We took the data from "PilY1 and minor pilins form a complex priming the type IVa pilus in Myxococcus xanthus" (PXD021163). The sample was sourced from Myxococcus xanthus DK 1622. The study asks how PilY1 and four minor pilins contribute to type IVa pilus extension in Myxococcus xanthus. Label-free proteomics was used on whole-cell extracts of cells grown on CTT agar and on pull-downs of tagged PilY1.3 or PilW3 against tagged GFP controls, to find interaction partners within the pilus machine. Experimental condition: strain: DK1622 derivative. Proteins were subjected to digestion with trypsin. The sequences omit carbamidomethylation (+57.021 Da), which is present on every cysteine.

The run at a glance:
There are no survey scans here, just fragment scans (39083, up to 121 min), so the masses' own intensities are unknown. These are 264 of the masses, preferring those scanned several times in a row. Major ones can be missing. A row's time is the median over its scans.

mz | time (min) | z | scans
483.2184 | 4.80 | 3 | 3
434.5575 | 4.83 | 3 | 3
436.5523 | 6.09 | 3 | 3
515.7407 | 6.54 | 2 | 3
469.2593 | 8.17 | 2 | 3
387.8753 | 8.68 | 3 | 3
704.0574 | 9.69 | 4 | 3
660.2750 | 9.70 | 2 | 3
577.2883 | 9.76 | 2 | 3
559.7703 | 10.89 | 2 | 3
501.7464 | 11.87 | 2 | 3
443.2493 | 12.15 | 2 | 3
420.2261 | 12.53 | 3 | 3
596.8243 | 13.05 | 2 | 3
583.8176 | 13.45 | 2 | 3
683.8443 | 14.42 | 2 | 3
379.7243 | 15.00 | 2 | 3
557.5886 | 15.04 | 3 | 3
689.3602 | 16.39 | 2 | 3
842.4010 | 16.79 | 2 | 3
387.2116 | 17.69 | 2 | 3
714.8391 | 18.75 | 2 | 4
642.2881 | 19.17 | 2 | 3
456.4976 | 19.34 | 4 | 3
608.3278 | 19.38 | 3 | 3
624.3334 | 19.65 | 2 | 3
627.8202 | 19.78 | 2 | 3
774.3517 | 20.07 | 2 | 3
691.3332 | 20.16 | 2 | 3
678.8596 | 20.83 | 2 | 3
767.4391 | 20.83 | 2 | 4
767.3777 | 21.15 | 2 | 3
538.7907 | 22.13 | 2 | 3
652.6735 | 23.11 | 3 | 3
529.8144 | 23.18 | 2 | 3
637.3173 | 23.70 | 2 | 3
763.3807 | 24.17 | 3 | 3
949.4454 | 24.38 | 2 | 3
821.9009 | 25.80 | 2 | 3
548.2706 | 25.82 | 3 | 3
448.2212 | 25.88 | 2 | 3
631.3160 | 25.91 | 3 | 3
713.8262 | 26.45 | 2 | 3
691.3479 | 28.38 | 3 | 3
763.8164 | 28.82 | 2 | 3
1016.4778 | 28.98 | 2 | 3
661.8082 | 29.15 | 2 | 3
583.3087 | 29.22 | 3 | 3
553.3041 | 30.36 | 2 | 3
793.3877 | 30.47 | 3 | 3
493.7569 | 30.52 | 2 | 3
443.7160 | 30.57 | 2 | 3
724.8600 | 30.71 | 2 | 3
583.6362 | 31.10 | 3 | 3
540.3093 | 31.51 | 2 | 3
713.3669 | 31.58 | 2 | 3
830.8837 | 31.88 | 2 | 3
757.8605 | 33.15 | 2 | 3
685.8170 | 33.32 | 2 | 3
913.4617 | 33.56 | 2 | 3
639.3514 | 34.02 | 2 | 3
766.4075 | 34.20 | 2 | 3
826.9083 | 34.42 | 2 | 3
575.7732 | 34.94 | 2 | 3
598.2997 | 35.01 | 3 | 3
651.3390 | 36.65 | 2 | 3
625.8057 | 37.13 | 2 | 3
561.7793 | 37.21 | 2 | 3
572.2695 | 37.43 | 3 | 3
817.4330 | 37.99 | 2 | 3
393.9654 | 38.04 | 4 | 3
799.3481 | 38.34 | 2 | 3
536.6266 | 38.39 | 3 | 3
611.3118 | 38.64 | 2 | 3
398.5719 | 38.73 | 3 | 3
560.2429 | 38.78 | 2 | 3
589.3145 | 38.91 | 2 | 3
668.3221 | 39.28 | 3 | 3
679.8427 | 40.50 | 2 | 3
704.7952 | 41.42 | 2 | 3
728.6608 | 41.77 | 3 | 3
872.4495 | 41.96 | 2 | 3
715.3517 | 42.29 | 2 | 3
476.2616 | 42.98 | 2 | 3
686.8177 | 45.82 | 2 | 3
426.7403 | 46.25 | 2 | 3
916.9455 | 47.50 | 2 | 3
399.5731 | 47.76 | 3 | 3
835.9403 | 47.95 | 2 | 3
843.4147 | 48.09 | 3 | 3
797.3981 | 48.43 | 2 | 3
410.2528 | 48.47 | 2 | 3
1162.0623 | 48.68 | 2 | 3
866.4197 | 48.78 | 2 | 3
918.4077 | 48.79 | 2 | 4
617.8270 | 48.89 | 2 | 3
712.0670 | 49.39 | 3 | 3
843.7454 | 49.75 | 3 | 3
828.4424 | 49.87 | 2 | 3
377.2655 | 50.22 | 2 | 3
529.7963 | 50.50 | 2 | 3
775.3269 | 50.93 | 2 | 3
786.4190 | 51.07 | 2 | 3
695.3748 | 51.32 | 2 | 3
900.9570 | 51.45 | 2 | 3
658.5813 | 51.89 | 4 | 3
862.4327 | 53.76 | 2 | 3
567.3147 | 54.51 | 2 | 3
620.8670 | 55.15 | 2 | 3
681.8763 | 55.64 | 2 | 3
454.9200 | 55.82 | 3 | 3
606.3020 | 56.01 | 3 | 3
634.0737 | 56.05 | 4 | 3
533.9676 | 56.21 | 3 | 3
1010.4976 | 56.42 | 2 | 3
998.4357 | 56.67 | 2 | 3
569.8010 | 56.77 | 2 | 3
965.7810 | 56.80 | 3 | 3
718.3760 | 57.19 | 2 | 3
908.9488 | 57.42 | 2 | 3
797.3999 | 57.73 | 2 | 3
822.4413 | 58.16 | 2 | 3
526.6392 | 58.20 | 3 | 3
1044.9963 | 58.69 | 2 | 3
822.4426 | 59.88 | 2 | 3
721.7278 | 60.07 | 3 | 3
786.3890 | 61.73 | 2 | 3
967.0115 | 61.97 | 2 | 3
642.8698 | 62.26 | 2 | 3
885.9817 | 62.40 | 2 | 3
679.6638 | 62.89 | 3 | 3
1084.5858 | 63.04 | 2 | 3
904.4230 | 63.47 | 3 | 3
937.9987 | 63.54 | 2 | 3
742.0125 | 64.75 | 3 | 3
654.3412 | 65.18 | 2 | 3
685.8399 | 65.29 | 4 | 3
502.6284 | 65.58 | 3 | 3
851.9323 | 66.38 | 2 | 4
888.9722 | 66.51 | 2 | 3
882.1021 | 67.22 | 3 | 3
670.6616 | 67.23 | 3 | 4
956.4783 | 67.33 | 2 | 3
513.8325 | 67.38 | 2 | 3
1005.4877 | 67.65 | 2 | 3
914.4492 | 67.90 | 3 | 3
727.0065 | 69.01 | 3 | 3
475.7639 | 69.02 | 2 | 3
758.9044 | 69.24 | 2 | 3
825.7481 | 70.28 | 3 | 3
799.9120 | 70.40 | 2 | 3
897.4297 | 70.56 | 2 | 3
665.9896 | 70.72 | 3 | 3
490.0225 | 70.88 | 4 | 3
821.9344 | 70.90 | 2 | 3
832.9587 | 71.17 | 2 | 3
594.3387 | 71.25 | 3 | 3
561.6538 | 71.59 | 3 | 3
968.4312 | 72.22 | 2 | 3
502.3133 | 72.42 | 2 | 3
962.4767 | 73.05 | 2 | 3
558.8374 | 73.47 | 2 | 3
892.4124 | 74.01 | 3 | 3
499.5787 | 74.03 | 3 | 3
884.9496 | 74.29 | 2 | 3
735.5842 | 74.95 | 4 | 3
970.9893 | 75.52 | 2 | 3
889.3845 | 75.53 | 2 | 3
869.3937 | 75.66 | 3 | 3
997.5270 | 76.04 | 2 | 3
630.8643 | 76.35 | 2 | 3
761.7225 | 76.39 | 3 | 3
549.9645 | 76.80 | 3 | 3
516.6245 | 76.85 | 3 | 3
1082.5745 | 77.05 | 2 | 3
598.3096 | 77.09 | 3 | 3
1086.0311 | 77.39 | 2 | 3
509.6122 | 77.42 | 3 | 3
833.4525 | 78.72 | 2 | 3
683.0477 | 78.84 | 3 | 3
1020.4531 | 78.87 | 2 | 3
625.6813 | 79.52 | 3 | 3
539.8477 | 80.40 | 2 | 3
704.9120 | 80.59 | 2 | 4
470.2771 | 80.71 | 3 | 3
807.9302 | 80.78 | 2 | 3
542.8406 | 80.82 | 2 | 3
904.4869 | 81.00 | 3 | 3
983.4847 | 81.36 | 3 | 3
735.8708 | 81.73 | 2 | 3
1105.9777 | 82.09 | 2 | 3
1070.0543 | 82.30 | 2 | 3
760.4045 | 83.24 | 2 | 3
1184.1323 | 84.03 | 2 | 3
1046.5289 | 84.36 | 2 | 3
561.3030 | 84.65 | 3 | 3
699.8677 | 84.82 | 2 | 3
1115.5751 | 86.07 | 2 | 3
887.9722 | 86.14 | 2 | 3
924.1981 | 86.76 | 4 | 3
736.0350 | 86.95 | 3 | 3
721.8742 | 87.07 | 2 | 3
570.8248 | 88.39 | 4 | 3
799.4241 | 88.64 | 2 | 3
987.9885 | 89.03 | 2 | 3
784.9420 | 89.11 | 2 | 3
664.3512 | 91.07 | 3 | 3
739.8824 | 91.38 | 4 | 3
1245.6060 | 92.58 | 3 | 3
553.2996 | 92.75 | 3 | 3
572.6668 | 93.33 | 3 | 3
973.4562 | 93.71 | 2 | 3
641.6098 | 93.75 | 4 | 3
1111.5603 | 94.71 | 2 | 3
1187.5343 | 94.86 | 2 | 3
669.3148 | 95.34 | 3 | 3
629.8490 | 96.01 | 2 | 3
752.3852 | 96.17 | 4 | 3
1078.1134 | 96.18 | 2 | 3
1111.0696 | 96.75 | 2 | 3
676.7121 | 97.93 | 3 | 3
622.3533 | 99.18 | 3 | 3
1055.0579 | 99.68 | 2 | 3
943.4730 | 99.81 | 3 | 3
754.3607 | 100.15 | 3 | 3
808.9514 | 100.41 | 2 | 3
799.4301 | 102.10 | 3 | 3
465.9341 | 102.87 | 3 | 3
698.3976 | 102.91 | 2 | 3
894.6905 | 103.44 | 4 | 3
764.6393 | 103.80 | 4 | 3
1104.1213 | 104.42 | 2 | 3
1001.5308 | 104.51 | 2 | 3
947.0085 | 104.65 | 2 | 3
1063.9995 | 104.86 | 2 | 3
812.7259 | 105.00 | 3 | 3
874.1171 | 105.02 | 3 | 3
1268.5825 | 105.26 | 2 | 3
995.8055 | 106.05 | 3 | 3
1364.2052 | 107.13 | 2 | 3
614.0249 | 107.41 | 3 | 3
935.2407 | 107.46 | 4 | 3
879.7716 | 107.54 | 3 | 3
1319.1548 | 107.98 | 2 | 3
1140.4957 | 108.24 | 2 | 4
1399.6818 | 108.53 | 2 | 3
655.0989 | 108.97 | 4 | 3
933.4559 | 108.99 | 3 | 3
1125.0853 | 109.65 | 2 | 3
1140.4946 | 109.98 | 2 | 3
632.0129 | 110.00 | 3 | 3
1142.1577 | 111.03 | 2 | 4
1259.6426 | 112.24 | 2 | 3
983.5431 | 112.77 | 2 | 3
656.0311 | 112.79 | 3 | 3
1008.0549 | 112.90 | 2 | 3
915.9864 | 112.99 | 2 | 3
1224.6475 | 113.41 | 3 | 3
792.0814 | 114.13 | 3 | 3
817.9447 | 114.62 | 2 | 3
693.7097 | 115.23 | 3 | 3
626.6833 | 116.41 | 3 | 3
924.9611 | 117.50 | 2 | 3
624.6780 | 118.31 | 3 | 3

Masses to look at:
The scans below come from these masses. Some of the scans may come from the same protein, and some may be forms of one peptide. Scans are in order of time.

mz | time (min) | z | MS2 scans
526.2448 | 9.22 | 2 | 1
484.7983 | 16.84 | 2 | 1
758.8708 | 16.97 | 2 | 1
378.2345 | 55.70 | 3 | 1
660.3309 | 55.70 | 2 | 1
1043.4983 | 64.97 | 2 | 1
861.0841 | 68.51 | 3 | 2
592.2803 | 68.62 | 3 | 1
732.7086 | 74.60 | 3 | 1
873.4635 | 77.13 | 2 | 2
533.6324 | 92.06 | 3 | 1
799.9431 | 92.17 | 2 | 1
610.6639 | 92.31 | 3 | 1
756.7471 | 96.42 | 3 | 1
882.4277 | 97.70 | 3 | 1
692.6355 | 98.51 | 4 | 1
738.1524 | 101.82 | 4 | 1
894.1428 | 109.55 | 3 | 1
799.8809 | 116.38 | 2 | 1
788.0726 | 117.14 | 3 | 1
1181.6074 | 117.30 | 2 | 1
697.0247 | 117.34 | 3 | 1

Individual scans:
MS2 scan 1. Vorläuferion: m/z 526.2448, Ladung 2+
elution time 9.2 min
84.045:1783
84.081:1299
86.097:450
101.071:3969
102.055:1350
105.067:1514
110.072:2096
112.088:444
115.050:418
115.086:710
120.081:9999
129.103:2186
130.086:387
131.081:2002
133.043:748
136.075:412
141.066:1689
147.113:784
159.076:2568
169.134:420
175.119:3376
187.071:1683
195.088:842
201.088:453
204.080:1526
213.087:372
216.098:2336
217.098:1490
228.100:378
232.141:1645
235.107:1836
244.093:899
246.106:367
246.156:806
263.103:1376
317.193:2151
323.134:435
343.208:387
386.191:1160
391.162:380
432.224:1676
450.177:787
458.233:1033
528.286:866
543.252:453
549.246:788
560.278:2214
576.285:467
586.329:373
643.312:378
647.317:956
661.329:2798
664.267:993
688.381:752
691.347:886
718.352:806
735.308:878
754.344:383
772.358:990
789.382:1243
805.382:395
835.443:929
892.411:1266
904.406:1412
Explained peaks:
ion	m/z
y1 +R	175.119
y2 +A	246.156
b5	576.285
imm(Q-NH3)	84.045
imm(K-NH3)	84.081
imm(Q)	101.071
imm(R-NH3)	112.088
Best match: TAKQM(+15.99)DDAR
How sure: 20%
Alternative assignments: TGGVSGWCAR isolated at M+1, probability 10%
The evidence is split between these peptides.
Source protein: a variant or close relative of Alpha-1,4-glucan:maltose-1-phosphate maltosyltransferase (glgE, Q1D651), if the peptide is right

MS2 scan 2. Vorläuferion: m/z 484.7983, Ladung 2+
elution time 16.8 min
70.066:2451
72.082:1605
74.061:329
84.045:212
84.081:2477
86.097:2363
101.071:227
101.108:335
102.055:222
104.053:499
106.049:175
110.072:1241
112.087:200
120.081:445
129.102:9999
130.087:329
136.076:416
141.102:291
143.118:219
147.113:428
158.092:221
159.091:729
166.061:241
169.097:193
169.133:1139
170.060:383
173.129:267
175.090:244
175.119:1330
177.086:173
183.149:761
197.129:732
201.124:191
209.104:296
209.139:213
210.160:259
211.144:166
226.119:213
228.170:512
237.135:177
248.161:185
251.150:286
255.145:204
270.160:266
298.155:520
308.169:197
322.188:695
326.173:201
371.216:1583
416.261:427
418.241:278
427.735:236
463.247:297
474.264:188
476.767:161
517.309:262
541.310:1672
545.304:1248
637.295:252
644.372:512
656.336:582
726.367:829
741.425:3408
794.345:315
Explained peaks:
ion	m/z
y1 +R	175.119
y4 +AVA	416.261
y5 +E	545.304
y6 +V	644.372
y7 +P	741.425
y7++	371.216
b2 +KV	228.170
y1-NH3	158.092
b2-H2O	210.160
b2-NH3	211.144
a1	101.108
internal PVE	326.173
imm(P)	70.066
imm(V)	72.082
imm(E-H2O)	84.045
imm(K-NH3)	84.081
imm(E)	102.055
imm(R-NH3)	112.087
Best match: KVPVEAVAR
How sure: 99%
Alternative assignments: -
Source protein: Class II glutamine amidotransferase domain protein (MXAN_4346, Q1D4A4)

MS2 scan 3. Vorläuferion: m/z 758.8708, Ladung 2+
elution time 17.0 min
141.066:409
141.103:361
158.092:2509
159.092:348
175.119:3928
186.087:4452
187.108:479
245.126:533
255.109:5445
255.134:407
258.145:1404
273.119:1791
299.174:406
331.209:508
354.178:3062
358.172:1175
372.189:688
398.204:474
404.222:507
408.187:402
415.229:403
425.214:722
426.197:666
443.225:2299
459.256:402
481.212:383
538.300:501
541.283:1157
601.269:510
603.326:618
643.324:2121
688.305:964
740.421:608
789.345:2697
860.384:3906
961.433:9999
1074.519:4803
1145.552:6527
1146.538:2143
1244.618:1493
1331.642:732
Explained peaks:
ion	m/z
y1 +R	175.119
y5	601.269
y6 +S	688.305
y7 +T	789.345
y8 +A	860.384
y9 +T	961.433
y10 +I	1074.519
y11 +A	1145.552
y12 +V	1244.618
y13 +S	1331.642
b2 +NA	186.087
b3 +S	273.119
b4 +V	372.189
b5 +A	443.225
b3-H2O	255.109
b4-H2O	354.178
b5-H2O	425.214
b5-NH3	426.197
b6-H2O	538.300
a2	158.092
a3	245.126
a5	415.229
internal SV	187.108
internal ASV	258.145
Best match: NASVAITATSSSHDR
How sure: 99%
Alternative assignments: -
Source protein: Peptidase, S9A (Prolyl oligopeptidase) subfamily (MXAN_6811, Q1CXE5)

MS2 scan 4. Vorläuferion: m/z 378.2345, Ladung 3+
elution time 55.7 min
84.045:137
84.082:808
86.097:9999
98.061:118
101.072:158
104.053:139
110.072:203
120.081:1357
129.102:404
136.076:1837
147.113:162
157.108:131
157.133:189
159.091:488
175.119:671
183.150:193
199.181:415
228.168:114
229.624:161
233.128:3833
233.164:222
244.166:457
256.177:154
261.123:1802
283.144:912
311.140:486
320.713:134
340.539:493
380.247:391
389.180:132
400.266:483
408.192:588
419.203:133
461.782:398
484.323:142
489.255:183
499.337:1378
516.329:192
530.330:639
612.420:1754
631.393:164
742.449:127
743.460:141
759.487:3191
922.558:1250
Explained peaks:
ion	m/z
y1 +K	147.113
y2 +P	244.166
y3 +R	400.266
y4 +V	499.337
y5 +L	612.420
y6 +F	759.487
y6++	380.247
y7 +Y	922.558
y7++	461.782
y8+++ +P	340.539
y1-H2O	129.102
a2	183.150
internal PY-CO	233.128
internal VR	256.177
internal PY	261.123
internal YF-CO	283.144
internal YF	311.140
internal PYF	408.192
internal FLVR	516.329
imm(K-NH3)	84.082
imm(L/I)	86.097
imm(F)	120.081
imm(Y)	136.076
Best match: IPYFLVRPK
How sure: 99%
Alternative assignments: -
Source protein: Peptidase, S9A (Prolyl oligopeptidase) subfamily (MXAN_6811, Q1CXE5)

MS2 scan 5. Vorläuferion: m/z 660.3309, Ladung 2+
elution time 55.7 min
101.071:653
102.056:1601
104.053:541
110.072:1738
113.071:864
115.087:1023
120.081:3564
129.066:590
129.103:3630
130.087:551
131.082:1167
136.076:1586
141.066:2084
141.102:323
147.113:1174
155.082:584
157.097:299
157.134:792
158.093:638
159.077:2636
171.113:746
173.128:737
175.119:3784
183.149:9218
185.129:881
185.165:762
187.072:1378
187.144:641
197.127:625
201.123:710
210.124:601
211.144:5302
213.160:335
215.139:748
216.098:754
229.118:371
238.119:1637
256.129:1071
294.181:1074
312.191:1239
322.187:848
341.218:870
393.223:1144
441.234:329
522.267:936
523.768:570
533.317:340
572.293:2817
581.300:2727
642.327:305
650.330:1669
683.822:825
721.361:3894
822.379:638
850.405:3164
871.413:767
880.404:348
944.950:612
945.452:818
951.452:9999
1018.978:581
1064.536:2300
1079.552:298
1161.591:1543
Explained peaks:
ion	m/z
y1 +R	175.119
y2 +F	322.187
y3 +A	393.223
y4 +E	522.267
y5 +Q	650.330
y6 +A	721.361
y7 +E	850.405
y8 +T	951.452
y9 +L	1064.536
y10 +P	1161.591
y10++	581.300
b2 +GT	159.077
b3 +P	256.129
y1-NH3	158.093
y9-H2O++	523.768
y10-H2O++	572.293
b2-H2O	141.066
b3-H2O	238.119
a2	131.082
internal PL-CO	183.149
internal LT-CO	187.144
internal LT-H2O	197.127
internal PL	211.144
internal LT	215.139
internal TPL-H2O	294.181
internal TPL	312.191
internal PLTE	441.234
imm(Q)	101.071
imm(E)	102.056
imm(F)	120.081
Best match: GTPLTEAQEAFR
How sure: 99%
Alternative assignments: -
Source protein: Peptidase, S9A (Prolyl oligopeptidase) subfamily (MXAN_6811, Q1CXE5)

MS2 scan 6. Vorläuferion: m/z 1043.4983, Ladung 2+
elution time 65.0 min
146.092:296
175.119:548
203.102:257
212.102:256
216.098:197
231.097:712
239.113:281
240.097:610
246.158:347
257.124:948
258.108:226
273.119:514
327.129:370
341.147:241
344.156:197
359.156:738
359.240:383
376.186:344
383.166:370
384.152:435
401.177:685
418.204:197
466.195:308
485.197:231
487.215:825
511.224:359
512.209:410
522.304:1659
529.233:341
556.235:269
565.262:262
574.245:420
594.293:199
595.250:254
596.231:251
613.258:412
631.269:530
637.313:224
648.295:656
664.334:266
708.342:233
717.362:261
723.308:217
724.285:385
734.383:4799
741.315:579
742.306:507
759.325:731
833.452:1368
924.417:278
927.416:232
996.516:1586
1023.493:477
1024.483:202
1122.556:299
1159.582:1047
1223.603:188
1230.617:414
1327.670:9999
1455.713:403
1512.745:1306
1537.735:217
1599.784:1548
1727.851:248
Explained peaks:
ion	m/z
y1 +R	175.119
y2 +A	246.158
y3 +L	359.240
y4 +Y	522.304
y6 +PD	734.383
y7 +V	833.452
y8 +Y	996.516
y9 +Y	1159.582
y10 +A	1230.617
y11 +P	1327.670
y11++	664.334
y12 +Q	1455.713
y13 +G	1512.745
y14 +S	1599.784
y15 +Q	1727.851
b2 +TE	231.097
b3 +Q	359.156
b4 +Q	487.215
b5 +S	574.245
b6 +G	631.269
b7 +Q	759.325
b9 +PA	927.416
y6-NH3	717.362
b3-H2O	341.147
b5-H2O	556.235
b6-H2O	613.258
b7-H2O	741.315
b7-NH3	742.306
a2	203.102
internal QS	216.098
internal EQ-H2O	240.097
internal QQ	257.124
internal EQ	258.108
internal QSG	273.119
internal QQS	344.156
internal QQSG	401.177
internal PAYYV	594.293
Best match: TEQQSGQPAYYVPDYLAR
How sure: 99%
Alternative assignments: -
Source protein: CoA binding domain protein (MXAN_1966, Q1DAX2)
Looks chimeric with: QPAADVVVTATSPNLQGEQTVVTDAQGNYR (3+, m/z 1043.85): y6 708.342, y8 924.417, y10 1122.556, y11 1223.603

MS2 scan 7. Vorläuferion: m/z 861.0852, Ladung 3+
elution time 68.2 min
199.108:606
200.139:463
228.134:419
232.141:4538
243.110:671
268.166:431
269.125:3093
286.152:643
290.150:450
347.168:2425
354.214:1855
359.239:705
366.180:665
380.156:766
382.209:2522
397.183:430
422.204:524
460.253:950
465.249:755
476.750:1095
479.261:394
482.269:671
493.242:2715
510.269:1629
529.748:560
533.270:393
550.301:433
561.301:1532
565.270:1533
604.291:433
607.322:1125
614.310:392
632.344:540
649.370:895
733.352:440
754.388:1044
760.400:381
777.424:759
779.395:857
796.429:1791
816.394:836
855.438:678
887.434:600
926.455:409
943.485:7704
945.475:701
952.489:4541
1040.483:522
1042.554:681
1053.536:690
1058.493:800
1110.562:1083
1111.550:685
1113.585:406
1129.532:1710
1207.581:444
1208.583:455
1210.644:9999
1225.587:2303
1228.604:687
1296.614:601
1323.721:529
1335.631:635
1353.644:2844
Explained peaks:
ion	m/z
y9	855.438
y10 +A	926.455
y13 +SPW	1296.614
y14 +G	1353.644
b12	1129.532
b12++	565.270
b13 +V	1228.604
y14-H2O	1335.631
b4-H2O	397.183
Best match: GKNN(+0.98)SLAAAADDVGSPWAIGASEGGHK
How sure: 15%
Alternative assignments: GKN(+0.98)NSLAAAADDVGSPWAIGASEGGHK, probability 10%
These differ only in where the modification sits.
Source protein: Alpha-1,4-glucan:maltose-1-phosphate maltosyltransferase (glgE, Q1D651), if the peptide is right

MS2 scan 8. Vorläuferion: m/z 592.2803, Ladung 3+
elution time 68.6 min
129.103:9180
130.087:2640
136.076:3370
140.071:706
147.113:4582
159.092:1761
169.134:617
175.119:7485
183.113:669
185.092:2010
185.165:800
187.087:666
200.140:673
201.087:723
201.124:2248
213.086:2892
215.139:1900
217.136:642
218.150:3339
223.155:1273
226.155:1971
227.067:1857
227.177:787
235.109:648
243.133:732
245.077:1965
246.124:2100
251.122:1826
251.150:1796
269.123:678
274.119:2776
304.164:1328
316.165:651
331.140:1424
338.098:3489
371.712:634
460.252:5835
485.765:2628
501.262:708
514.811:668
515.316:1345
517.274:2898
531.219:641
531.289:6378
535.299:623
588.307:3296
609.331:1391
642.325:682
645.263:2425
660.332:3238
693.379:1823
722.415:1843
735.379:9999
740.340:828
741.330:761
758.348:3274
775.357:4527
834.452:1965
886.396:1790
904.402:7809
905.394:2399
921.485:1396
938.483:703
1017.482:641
Explained peaks:
ion	m/z
y1 +R	175.119
y2 +E	304.164
y4 +GV	460.252
y5 +A	531.289
y6 +E	660.332
y7 +D	775.357
y8 +E	904.402
y9 +I	1017.482
b2 +SW	274.119
b4 +EQ	531.219
b5 +N	645.263
b6 +L	758.348
y6-H2O	642.325
y8-H2O	886.396
b6-H2O	740.340
a2	246.124
imm(W)	159.092
Best match: SWEQNLIEDEAGVER
How sure: 99%
Alternative assignments: -
Source protein: CoA binding domain protein (MXAN_1966, Q1DAX2)

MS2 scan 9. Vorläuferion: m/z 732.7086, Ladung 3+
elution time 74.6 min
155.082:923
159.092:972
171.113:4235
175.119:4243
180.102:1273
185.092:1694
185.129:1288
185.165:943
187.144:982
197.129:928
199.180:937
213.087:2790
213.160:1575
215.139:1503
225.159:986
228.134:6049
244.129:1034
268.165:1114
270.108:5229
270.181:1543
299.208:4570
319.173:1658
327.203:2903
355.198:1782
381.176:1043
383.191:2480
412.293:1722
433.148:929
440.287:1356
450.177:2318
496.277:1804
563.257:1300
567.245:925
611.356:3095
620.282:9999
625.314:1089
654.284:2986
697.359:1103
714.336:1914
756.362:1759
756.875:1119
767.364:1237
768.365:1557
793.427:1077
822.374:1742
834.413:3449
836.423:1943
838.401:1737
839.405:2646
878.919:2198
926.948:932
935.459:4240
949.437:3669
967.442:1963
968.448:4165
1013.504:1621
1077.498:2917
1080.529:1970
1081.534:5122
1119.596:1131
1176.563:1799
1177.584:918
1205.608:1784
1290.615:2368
Explained peaks:
ion	m/z
y1 +R	175.119
y3 +CD	450.177
y4 +I	563.257
y5 +G	620.282
y7 +TL	834.413
y8 +D	949.437
y9 +Q	1077.498
y10 +V	1176.563
y11 +N	1290.615
y12++ +H	714.336
y14++ +TD	822.374
y15++ +I	878.919
y16++ +L	935.459
y18++ +GV	1013.504
b2 +GL	171.113
b3 +G	228.134
b4 +V	327.203
b5 +L	440.287
y3-NH3	433.148
y16-NH3++	926.948
a4	299.208
a5	412.293
internal VL-CO	185.165
internal IT-CO	187.144
internal IT-H2O	197.129
internal VL	213.160
internal IT	215.139
internal LGV	270.181
Best match: GLGVLITDHNVQDTLGICDR
How sure: 99%
Alternative assignments: -
Source protein: Lipopolysaccharide export system ATP-binding protein LptB (MXAN_1060, Q1DDF2)

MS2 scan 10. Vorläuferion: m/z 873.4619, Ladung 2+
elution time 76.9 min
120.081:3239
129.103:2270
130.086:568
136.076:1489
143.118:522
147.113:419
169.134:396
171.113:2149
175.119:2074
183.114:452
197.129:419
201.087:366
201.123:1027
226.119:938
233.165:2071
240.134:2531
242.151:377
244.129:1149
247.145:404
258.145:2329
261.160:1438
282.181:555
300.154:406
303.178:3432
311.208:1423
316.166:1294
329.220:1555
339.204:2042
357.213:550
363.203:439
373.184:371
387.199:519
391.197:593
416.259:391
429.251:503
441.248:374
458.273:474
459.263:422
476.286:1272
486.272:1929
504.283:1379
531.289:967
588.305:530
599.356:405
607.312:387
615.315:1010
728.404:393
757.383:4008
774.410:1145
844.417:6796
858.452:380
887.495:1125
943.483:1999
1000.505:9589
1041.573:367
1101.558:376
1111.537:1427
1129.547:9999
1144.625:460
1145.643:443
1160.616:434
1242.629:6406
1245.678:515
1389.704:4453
Explained peaks:
ion	m/z
y1 +R	175.119
y3 +AG	303.178
y5 +LD	531.289
y7 +PE	757.383
y8 +S	844.417
y9 +V	943.483
y10 +G	1000.505
y11 +E	1129.547
y12 +I	1242.629
y13 +F	1389.704
b2 +LG	171.113
b3 +S	258.145
b4 +V	357.213
b5 +F	504.283
y11-H2O	1111.537
b3-H2O	240.134
b4-H2O	339.204
b5-H2O	486.272
b6-H2O	599.356
b7-H2O	728.404
a2	143.118
a4	329.220
a5	476.286
internal GSV-H2O	226.119
internal FI-CO	233.165
internal GSV	244.129
internal VF	247.145
internal FI	261.160
internal IEG	300.154
internal GSVF	391.197
imm(F)	120.081
Best match: LGSVFIEGVSPELDAGR
How sure: 99%
Alternative assignments: -
Source protein: Alpha-1,4-glucan:maltose-1-phosphate maltosyltransferase (glgE, Q1D651)

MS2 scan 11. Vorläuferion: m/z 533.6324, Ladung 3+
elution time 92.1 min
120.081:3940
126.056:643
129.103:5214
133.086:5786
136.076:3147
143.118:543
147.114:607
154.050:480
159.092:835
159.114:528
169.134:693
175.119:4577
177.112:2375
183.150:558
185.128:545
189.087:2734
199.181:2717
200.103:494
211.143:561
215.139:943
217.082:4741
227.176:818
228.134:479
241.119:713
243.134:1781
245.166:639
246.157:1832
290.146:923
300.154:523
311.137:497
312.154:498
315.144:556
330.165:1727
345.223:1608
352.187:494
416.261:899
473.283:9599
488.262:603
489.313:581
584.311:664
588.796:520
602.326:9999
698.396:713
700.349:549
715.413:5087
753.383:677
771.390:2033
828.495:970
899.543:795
Explained peaks:
ion	m/z
y1 +R	175.119
y2 +A	246.157
y3 +V	345.223
y4 +A	416.261
y5 +G	473.283
y6 +E	602.326
y7 +L	715.413
y8 +L	828.495
b2 +SE	217.082
b3 +L	330.165
b7	700.349
b8 +A	771.390
y6-H2O	584.311
b3-H2O	312.154
b8-H2O	753.383
a2	189.087
internal AL	185.128
internal LL-CO	199.181
internal GAA	200.103
internal EL-CO	215.139
internal LL	227.176
internal GAV	228.134
internal EL	243.134
internal LEG	300.154
Best match: SELLEGAALLEGAVAR
How sure: 99%
Alternative assignments: -
Source protein: Alpha-1,4-glucan:maltose-1-phosphate maltosyltransferase (glgE, Q1D651)

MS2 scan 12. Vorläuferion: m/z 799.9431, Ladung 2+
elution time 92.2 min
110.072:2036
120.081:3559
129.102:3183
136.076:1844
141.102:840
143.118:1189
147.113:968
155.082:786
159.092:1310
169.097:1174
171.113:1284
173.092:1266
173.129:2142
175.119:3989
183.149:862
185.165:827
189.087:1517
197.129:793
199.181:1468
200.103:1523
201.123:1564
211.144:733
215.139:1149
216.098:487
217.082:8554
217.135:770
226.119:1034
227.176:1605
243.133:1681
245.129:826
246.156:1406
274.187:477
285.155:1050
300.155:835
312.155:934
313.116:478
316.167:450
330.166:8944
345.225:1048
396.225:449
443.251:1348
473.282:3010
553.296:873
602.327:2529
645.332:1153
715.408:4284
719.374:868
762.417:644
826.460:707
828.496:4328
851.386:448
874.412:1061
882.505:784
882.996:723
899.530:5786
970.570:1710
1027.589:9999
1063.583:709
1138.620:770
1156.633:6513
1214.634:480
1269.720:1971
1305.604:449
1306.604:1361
Same neutral mass as scan 11, at another charge and at about the same time. Shared peaks include scan 11's b3, y1, y2, y3, y5, y6, y7 and y8.
Explained peaks:
ion	m/z
y1 +R	175.119
y2 +A	246.156
y3 +V	345.225
y5 +GA	473.282
y6 +E	602.327
y7 +L	715.408
y8 +L	828.496
y9 +A	899.530
y10 +A	970.570
y11 +G	1027.589
y12 +E	1156.633
y13 +L	1269.720
b2 +SE	217.082
b3 +L	330.166
b4 +L	443.251
y9-NH3	882.505
y12-H2O	1138.620
b3-H2O	312.155
a2	189.087
internal AV-CO	143.118
internal AV	171.113
internal LL-CO	199.181
internal GAA	200.103
internal EL-CO	215.139
internal LL	227.176
internal EL	243.133
internal LEG	300.155
Best match: SELLEGAALLEGAVAR
How sure: 99%
Alternative assignments: -
Source protein: Alpha-1,4-glucan:maltose-1-phosphate maltosyltransferase (glgE, Q1D651)

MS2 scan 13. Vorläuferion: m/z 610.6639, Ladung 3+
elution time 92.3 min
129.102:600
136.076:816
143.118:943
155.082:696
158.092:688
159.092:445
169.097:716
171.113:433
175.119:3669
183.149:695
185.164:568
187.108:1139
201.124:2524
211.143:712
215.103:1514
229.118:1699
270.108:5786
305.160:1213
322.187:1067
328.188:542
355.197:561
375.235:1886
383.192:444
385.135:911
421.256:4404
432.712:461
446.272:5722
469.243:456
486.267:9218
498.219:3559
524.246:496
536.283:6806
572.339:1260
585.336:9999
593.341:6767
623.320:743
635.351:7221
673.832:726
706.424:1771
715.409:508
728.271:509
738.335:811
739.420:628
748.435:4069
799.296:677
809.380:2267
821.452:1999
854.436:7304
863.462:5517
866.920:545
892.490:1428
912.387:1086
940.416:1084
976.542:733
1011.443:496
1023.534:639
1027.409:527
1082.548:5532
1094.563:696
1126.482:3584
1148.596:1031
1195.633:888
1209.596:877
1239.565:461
Explained peaks:
ion	m/z
y1 +R	175.119
y2 +F	322.187
y3 +V	421.256
y4 +D	536.283
y5 +V	635.351
y6 +L	748.435
y7 +D	863.462
y8 +L	976.542
y10 +GD	1148.596
b4	486.267
b5 +V	585.336
b8 +PGD	854.436
b10 +LD	1082.548
b11 +L	1195.633
y1-NH3	158.092
y2-NH3	305.160
b4-NH3	469.243
internal PG	155.082
internal DL-CO	201.124
internal DL	229.118
internal PGD	270.108
internal PGDL	383.192
internal PGDLD	498.219
Best match: RLTDVPGDLDLVDVFR
How sure: 99%
Alternative assignments: -
Source protein: CoA binding domain protein (MXAN_1966, Q1DAX2)
Looks chimeric with: VDIASHDAMADLFASLR (3+, m/z 611.31): b2 215.103, b3 328.188, y3 375.235, y4 446.272, y5 593.341, y6 706.424, b8 809.380, y7 821.452, y8 892.490, b9 940.416, y9 1023.534, y10 1094.563, b11 1126.482, y11 1209.596, b12 1239.565

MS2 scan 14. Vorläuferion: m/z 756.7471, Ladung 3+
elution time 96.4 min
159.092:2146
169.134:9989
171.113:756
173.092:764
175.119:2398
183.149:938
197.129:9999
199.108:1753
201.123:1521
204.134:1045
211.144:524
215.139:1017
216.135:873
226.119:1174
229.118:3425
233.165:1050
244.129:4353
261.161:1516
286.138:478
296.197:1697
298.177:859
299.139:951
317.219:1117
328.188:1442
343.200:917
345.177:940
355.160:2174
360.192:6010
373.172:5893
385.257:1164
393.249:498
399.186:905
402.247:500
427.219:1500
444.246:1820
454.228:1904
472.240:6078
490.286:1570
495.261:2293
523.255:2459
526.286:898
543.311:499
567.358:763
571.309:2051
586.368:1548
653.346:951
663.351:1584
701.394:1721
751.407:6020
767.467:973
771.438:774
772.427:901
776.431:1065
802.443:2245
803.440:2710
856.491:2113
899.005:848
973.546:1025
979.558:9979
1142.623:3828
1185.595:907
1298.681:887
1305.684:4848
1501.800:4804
Explained peaks:
ion	m/z
y2 +GK	204.134
y3 +L	317.219
y5 +HI	567.358
y9	979.558
y9++	490.286
y10 +Y	1142.623
y11 +Y	1305.684
y11++	653.346
y13 +PV	1501.800
y13++	751.407
y16++ +VPV	899.005
b3 +SGV	244.129
b4 +E	373.172
b5 +V	472.240
b6 +V	571.309
b3-H2O	226.119
b4-H2O	355.160
b5-H2O	454.228
a3	216.135
a4	345.177
a5	444.246
a6	543.311
internal VP-CO	169.134
internal LG	171.113
internal VP	197.129
internal VT	201.123
internal VE	229.118
internal GVE	286.138
internal VVP	296.197
internal VEV	328.188
internal PVY	360.192
internal VPVP	393.249
internal PVYY	523.255
internal PDVTHI	663.351
Best match: SGVEVVPVPVYYPDVTHILGK
How sure: 99%
Alternative assignments: -
Source protein: CoA binding domain protein (MXAN_1966, Q1DAX2)

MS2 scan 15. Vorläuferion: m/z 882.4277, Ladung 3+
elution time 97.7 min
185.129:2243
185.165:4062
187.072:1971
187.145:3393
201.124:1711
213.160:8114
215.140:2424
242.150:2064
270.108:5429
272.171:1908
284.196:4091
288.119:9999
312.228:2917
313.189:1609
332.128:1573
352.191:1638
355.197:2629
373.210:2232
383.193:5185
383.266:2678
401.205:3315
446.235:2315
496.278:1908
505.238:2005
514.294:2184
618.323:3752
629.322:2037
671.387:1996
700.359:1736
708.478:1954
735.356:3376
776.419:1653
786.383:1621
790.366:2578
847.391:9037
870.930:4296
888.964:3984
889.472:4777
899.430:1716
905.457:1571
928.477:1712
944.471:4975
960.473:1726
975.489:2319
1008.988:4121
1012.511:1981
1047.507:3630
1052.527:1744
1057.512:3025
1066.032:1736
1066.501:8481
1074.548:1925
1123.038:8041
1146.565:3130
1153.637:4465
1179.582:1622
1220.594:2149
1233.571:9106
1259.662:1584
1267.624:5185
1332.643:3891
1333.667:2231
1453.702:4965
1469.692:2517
Explained peaks:
ion	m/z
y5	505.238
y6 +L	618.323
y8 +GD	790.366
y9 +G	847.391
y10 +L	960.473
y11 +S	1047.507
y13 +GE	1233.571
y14 +V	1332.643
y15 +H	1469.692
y18++ +GLT	870.930
y19++ +F	944.471
y20++ +E	1008.988
y21++ +D	1066.501
y22++ +L	1123.038
y23++ +L	1179.582
b2 +AD	187.072
b3 +T	288.119
b4 +L	401.205
b5 +L	514.294
b6 +D	629.322
b14++	735.356
b3-H2O	270.108
b4-H2O	383.193
b5-H2O	496.278
b10-H2O	1057.512
a4	373.210
internal TL-CO	187.145
internal SL	201.124
internal TL	215.140
Best match: ADTLLDEFGLTHVGESLGGDLSGGER
How sure: 99%
Alternative assignments: -
Source protein: Lipopolysaccharide export system ATP-binding protein LptB (MXAN_1060, Q1DDF2)

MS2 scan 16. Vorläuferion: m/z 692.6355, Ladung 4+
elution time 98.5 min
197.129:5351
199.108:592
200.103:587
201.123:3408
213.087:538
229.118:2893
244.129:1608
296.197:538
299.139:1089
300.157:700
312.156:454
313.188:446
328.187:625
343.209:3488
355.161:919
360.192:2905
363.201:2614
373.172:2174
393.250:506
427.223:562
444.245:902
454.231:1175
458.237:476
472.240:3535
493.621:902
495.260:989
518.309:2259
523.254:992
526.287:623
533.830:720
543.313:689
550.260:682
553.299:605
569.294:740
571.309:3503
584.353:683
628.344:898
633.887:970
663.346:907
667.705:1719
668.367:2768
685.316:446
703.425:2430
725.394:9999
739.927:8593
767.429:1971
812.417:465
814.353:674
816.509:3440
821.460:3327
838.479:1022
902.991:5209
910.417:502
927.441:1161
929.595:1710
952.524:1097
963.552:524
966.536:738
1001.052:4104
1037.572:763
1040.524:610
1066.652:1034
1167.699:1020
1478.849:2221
Compared with scan 14, this peptide measures about 499.29 Da heavier. Recurring here: scan 14's b3, b4, b5 and b6. Shifted by that mass, divided by the ion's charge: scan 14's y2 to 703.425 (y6 here), y3 to 816.509 (y7 here), y5 to 1066.652 (y9 here), y9 to 1478.849 (y13 here), y9++ to 739.927 (y13++ here).
Explained peaks:
ion	m/z
y4	518.309
y6 +GK	703.425
y7 +L	816.509
y8 +I	929.595
y9 +H	1066.652
y9++	533.830
y10 +T	1167.699
y10++	584.353
y11++ +V	633.887
y13 +PD	1478.849
y13++	739.927
y13+++	493.621
y14++ +Y	821.460
y15++ +Y	902.991
y16++ +V	952.524
y17++ +P	1001.052
y17+++	667.705
b3 +SGV	244.129
b4 +E	373.172
b5 +V	472.240
b6 +V	571.309
b7 +P	668.367
b8 +V	767.429
b10 +PV	963.552
b4-H2O	355.161
b5-H2O	454.231
b6-H2O	553.299
a5	444.245
a6	543.313
internal VP	197.129
internal VT	201.123
internal PD	213.087
internal VVP	296.197
internal PDV	312.156
internal VEV	328.187
internal PVY	360.192
internal VPVP	393.250
internal PVYY	523.254
internal PDVTH	550.260
internal PDVTHI	663.346
Best match: SGVEVVPVPVYYPDVTHILGKPVFR
How sure: 99%
Alternative assignments: -
Source protein: CoA binding domain protein (MXAN_1966, Q1DAX2)
Looks chimeric with: DIAEANAELLAQLPGIDPAR (3+, m/z 693.03): b2 229.118, b3 300.157, y3 343.209, y4 458.237, y6 628.344, b7 685.316, y7 725.394, b8 814.353, y8 838.479, b9 927.441, y9 966.536, y10 1037.572, b10 1040.524

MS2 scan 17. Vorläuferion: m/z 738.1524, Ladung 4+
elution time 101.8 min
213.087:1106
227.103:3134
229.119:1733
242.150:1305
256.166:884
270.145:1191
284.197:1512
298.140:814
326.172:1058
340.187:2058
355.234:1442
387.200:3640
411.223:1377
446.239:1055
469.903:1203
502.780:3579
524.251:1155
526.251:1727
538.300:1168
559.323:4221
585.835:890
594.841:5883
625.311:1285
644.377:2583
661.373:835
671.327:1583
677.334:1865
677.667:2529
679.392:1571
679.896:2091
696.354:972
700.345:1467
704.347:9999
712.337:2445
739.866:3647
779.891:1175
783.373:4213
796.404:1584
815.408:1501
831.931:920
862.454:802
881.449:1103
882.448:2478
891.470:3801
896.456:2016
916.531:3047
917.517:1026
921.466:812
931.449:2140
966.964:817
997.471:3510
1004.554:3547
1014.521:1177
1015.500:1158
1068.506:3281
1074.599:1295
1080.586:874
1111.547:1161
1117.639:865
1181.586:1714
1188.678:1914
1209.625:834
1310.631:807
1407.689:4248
Explained peaks:
ion	m/z
y3 +PDR	387.200
y4 +H	524.251
y5 +T	625.311
y6 +S	712.337
y7 +A	783.373
y8 +V	882.448
y9 +D	997.471
y10 +A	1068.506
y11 +L	1181.586
y12 +E	1310.631
y13 +P	1407.689
y13++	704.347
y13+++	469.903
y14++ +A	739.866
y15++ +L	796.404
y16++ +A	831.931
y17++ +V	881.449
b6	679.392
b8 +PD	891.470
b8++	446.239
b9 +L	1004.554
b9++	502.780
b10 +L	1117.639
b10++	559.323
b11 +A	1188.678
b11++	594.841
b12++ +V	644.377
b13++ +A	679.896
y10-NH3++	526.251
b6-H2O	661.373
b11-H2O++	585.835
internal PD	213.087
internal PE	227.103
internal DL	229.119
internal AVA	242.150
internal ALA	256.166
internal LAV	284.197
internal APE	298.140
internal PDL	326.172
internal PEL	340.187
internal LAVA	355.234
internal LAPE	411.223
Best match: LRQPPSPDLLAVALAPELADVASTHPDR
How sure: 99%
Alternative assignments: -
Source protein: Alpha-1,4-glucan:maltose-1-phosphate maltosyltransferase (glgE, Q1D651)

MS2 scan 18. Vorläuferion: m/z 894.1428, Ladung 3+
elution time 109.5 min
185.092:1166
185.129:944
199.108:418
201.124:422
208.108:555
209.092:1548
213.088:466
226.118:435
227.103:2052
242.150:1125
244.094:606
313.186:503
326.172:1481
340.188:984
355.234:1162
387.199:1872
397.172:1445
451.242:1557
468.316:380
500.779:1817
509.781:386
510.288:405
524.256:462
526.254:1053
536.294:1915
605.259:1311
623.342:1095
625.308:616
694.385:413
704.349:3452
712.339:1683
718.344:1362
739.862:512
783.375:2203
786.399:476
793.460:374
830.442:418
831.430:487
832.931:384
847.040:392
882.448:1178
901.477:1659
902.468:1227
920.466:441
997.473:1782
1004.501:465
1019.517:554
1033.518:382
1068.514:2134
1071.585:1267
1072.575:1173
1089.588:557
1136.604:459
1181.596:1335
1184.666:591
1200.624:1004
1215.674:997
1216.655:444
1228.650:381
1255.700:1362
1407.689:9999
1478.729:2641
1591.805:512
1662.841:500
Compared with scan 17, the neutral mass is about 269.17 Da lighter. Shared peaks include scan 17's y7, y8, y9, y10, y11, y13, y13++ and y14++.
Explained peaks:
ion	m/z
y3 +PDR	387.199
y4 +H	524.256
y5 +T	625.308
y6 +S	712.339
y7 +A	783.375
y8 +V	882.448
y9 +D	997.473
y10 +A	1068.514
y11 +L	1181.596
y13 +PE	1407.689
y13++	704.349
y14 +A	1478.729
y14++	739.862
y15 +L	1591.805
y16 +A	1662.841
b2 +QP	226.118
b11	1089.588
y10-NH3++	526.254
b2-H2O	208.108
b2-NH3	209.092
b6-NH3	605.259
b7-NH3	718.344
b8-H2O	830.442
b8-NH3	831.430
b9-H2O	901.477
b9-NH3	902.468
b11-H2O	1071.585
b11-NH3	1072.575
b12-H2O	1184.666
b13-H2O	1255.700
internal PS	185.092
internal LA	185.129
internal PE-CO	199.108
internal PD	213.088
internal PE	227.103
internal AVA	242.150
internal PDL	326.172
internal PEL	340.188
internal LAVA	355.234
internal PSPD	397.172
internal PSPDLL	623.342
Best match: QPPSPDLLAVALAPELADVASTHPDR
How sure: 90%
Alternative assignments: -
Source protein: Alpha-1,4-glucan:maltose-1-phosphate maltosyltransferase (glgE, Q1D651)

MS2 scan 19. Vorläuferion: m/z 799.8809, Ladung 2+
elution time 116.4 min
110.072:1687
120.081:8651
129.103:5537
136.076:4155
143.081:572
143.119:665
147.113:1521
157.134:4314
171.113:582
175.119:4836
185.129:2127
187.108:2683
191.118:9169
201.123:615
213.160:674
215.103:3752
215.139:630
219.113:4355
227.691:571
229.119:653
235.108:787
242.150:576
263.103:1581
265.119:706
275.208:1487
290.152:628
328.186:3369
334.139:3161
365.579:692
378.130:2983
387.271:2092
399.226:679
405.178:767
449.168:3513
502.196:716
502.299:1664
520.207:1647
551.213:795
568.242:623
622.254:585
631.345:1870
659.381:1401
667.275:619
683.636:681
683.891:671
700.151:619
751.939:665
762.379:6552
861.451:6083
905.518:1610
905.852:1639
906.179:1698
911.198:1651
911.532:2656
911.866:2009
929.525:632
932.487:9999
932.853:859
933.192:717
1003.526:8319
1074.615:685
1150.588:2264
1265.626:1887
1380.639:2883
Explained peaks:
ion	m/z
y1 +R	175.119
y3 +LV	387.271
y4 +D	502.299
y5 +E	631.345
y6 +M	762.379
y7 +V	861.451
y8 +A	932.487
y9 +A	1003.526
y10 +F	1150.588
y11 +D	1265.626
y12 +D	1380.639
b2 +AF	219.113
b3 +D	334.139
b4 +D	449.168
b6 +FA	667.275
a2	191.118
internal AA	143.081
internal AV-CO	143.119
internal AV	171.113
internal DL-CO	201.123
internal LV	213.160
internal DL	229.119
internal FD-CO	235.108
internal AAV	242.150
internal FD	263.103
internal FAA	290.152
internal DLV	328.186
internal FDD	378.130
internal DFAA	405.178
imm(F)	120.081
Best match: AFDDFAAVMEDLVR
How sure: 99%
Alternative assignments: -
Source protein: Peptidase, S9A (Prolyl oligopeptidase) subfamily (MXAN_6811, Q1CXE5)

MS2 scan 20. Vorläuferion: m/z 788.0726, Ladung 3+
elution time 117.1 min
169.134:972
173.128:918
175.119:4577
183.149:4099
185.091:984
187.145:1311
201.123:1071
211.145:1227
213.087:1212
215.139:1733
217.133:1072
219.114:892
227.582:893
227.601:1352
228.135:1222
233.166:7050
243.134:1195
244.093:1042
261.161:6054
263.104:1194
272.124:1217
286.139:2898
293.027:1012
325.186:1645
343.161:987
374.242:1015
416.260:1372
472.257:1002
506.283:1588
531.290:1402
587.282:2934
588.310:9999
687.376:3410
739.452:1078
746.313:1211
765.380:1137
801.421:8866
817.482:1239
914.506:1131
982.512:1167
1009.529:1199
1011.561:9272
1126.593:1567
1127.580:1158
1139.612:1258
Explained peaks:
ion	m/z
y1 +R	175.119
y3 +LQ	416.260
y4 +D	531.290
y5 +G	588.310
y6 +V	687.376
y7 +N	801.421
y8 +I	914.506
y9 +P	1011.561
y9++	506.283
y10 +D	1126.593
b2 +FI	261.161
b3 +L	374.242
b6 +FDE	765.380
a2	233.166
internal PI-CO	183.149
internal DP-CO	185.091
internal PI	211.145
internal DP	213.087
internal FA	219.114
internal IN	228.135
internal FD	263.104
internal GVD	272.124
internal GDL	286.139
internal PIN	325.186
internal AGVD	343.161
internal PFAGV	472.257
internal PFAGVD	587.282
Best match: FILFDEPFAGVDPINVGDLQR
How sure: 99%
Alternative assignments: -
Source protein: Lipopolysaccharide export system ATP-binding protein LptB (MXAN_1060, Q1DDF2)

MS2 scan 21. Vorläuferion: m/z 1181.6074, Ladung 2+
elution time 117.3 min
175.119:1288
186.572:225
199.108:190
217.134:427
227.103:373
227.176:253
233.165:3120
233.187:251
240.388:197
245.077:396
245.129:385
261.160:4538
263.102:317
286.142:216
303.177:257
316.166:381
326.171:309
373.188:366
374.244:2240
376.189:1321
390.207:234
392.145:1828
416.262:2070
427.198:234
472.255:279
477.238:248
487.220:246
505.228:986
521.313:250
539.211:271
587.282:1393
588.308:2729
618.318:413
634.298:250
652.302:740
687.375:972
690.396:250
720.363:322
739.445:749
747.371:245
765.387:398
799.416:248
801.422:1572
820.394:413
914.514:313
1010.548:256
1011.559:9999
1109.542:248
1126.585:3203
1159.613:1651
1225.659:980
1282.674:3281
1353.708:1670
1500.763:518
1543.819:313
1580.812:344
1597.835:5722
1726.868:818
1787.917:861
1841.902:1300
Same neutral mass as scan 20, in a different charge state and at about the same time. Recurring here: scan 20's y1, y3, y5, y6, y7, y8, y9 and y10.
Explained peaks:
ion	m/z
y1 +R	175.119
y2 +Q	303.177
y3 +L	416.262
y5 +GD	588.308
y6 +V	687.375
y7 +N	801.422
y8 +I	914.514
y9 +P	1011.559
y10 +D	1126.585
y11 +V	1225.659
y12 +G	1282.674
y13 +A	1353.708
y15 +PF	1597.835
y15++	799.416
y16 +E	1726.868
y17 +D	1841.902
b2 +FI	261.160
b3 +L	374.244
b4 +F	521.313
b6 +DE	765.387
y15-NH3	1580.812
b6-H2O	747.371
a2	233.165
internal EP-CO	199.108
internal PF-CO	217.134
internal EP	227.103
internal IL	227.176
internal DE	245.077
internal PF	245.129
internal FD	263.102
internal GDL	286.142
internal PFA	316.166
internal DPI	326.171
internal PFAG	373.188
internal LFD	376.189
internal FDE	392.145
internal PFAGV	472.255
internal LFDE	505.228
internal PFAGVD	587.282
Best match: FILFDEPFAGVDPINVGDLQR
How sure: 99%
Alternative assignments: -
Source protein: Lipopolysaccharide export system ATP-binding protein LptB (MXAN_1060, Q1DDF2)

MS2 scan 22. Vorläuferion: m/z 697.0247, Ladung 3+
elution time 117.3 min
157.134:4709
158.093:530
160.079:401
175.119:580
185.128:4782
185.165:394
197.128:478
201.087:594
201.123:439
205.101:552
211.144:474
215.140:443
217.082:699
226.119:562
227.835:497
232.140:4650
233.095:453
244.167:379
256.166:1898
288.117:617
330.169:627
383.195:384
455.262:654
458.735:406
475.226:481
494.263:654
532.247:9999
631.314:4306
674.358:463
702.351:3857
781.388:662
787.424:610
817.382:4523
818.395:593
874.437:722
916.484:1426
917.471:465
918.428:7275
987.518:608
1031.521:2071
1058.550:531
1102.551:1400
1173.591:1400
Explained peaks:
ion	m/z
y1 +R	175.119
y2 +G	232.140
y4 +QD	475.226
y5 +G	532.247
y6 +V	631.314
y7 +A	702.351
y8 +D	817.382
y9 +T	918.428
y10 +I	1031.521
y11 +A	1102.551
y12 +A	1173.591
b2 +AL	185.128
b3 +A	256.166
b9	916.484
b10 +A	987.518
b11 +A	1058.550
y1-NH3	158.093
a2	157.134
internal IT-H2O	197.128
internal AE	201.087
internal SL	201.123
internal TM-CO	205.101
internal IT	215.140
internal TD	217.082
internal TM	233.095
internal TDA	288.117
Best match: ALAETMSLVAAITDAVGQDGR
How sure: 99%
Alternative assignments: -
Source protein: Class II glutamine amidotransferase domain protein (MXAN_4346, Q1D4A4)

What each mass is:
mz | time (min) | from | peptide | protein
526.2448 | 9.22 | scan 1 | TAKQM(+15.99)DDAR (only a guess) | a variant or close relative of glgE, if the peptide is right
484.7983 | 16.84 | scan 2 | KVPVEAVAR | Class II glutamine amidotransferase domain protein (Q1D4A4)
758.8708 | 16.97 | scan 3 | NASVAITATSSSHDR | Peptidase, S9A (Prolyl oligopeptidase) subfamily (Q1CXE5)
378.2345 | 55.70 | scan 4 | IPYFLVRPK | Peptidase, S9A (Prolyl oligopeptidase) subfamily (Q1CXE5)
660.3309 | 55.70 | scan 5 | GTPLTEAQEAFR | Peptidase, S9A (Prolyl oligopeptidase) subfamily (Q1CXE5)
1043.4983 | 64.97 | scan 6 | TEQQSGQPAYYVPDYLAR | CoA binding domain protein (Q1DAX2)
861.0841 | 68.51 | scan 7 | GKNN(+0.98)SLAAAADDVGSPWAIGASEGGHK (only a guess) | glgE, if the peptide is right
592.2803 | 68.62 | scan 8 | SWEQNLIEDEAGVER | CoA binding domain protein (Q1DAX2)
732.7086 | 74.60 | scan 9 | GLGVLITDHNVQDTLGICDR | Lipopolysaccharide export system ATP-binding protein LptB (Q1DDF2)
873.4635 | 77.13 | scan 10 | LGSVFIEGVSPELDAGR | glgE
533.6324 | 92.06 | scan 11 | SELLEGAALLEGAVAR | glgE
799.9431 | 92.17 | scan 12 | SELLEGAALLEGAVAR | glgE
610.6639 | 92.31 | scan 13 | RLTDVPGDLDLVDVFR | CoA binding domain protein (Q1DAX2)
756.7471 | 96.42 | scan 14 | SGVEVVPVPVYYPDVTHILGK | CoA binding domain protein (Q1DAX2)
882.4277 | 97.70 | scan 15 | ADTLLDEFGLTHVGESLGGDLSGGER | Lipopolysaccharide export system ATP-binding protein LptB (Q1DDF2)
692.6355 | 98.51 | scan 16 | SGVEVVPVPVYYPDVTHILGKPVFR | CoA binding domain protein (Q1DAX2)
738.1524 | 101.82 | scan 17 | LRQPPSPDLLAVALAPELADVASTHPDR | glgE
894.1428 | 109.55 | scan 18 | QPPSPDLLAVALAPELADVASTHPDR | glgE
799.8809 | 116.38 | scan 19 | AFDDFAAVMEDLVR | Peptidase, S9A (Prolyl oligopeptidase) subfamily (Q1CXE5)
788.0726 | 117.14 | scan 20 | FILFDEPFAGVDPINVGDLQR | Lipopolysaccharide export system ATP-binding protein LptB (Q1DDF2)
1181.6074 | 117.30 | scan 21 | FILFDEPFAGVDPINVGDLQR | Lipopolysaccharide export system ATP-binding protein LptB (Q1DDF2)
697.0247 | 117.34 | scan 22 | ALAETMSLVAAITDAVGQDGR | Class II glutamine amidotransferase domain protein (Q1D4A4)

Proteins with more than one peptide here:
- Scans 2 and 22: 2 peptides of Class II glutamine amidotransferase domain protein (MXAN_4346, Q1D4A4). These scans cover residues 156-185 of its 277 residues.
- Scans 3, 4, 5 and 19: 4 peptides of Peptidase, S9A (Prolyl oligopeptidase) subfamily (MXAN_6811, Q1CXE5). These scans cover residues 221-232, 382-396, 450-458 and 526-539 of its 695 residues.
- Scans 6, 8, 13, 14 and 16: 5 peptides of CoA binding domain protein (MXAN_1966, Q1DAX2). These scans cover residues 2-16 and 31-89 of its 147 residues.
- Scans 9, 15, 20 and 21: 3 peptides of Lipopolysaccharide export system ATP-binding protein LptB (MXAN_1060, Q1DDF2). These scans cover residues 120-145, 160-180 and 189-208 of its 247 residues.
- Scans 10, 11, 12, 17 and 18: 4 peptides of Alpha-1,4-glucan:maltose-1-phosphate maltosyltransferase (glgE, Q1D651). These scans cover residues 5-21, 119-134 and 154-181 of its 665 residues. Scans 1 and 7 may belong here too.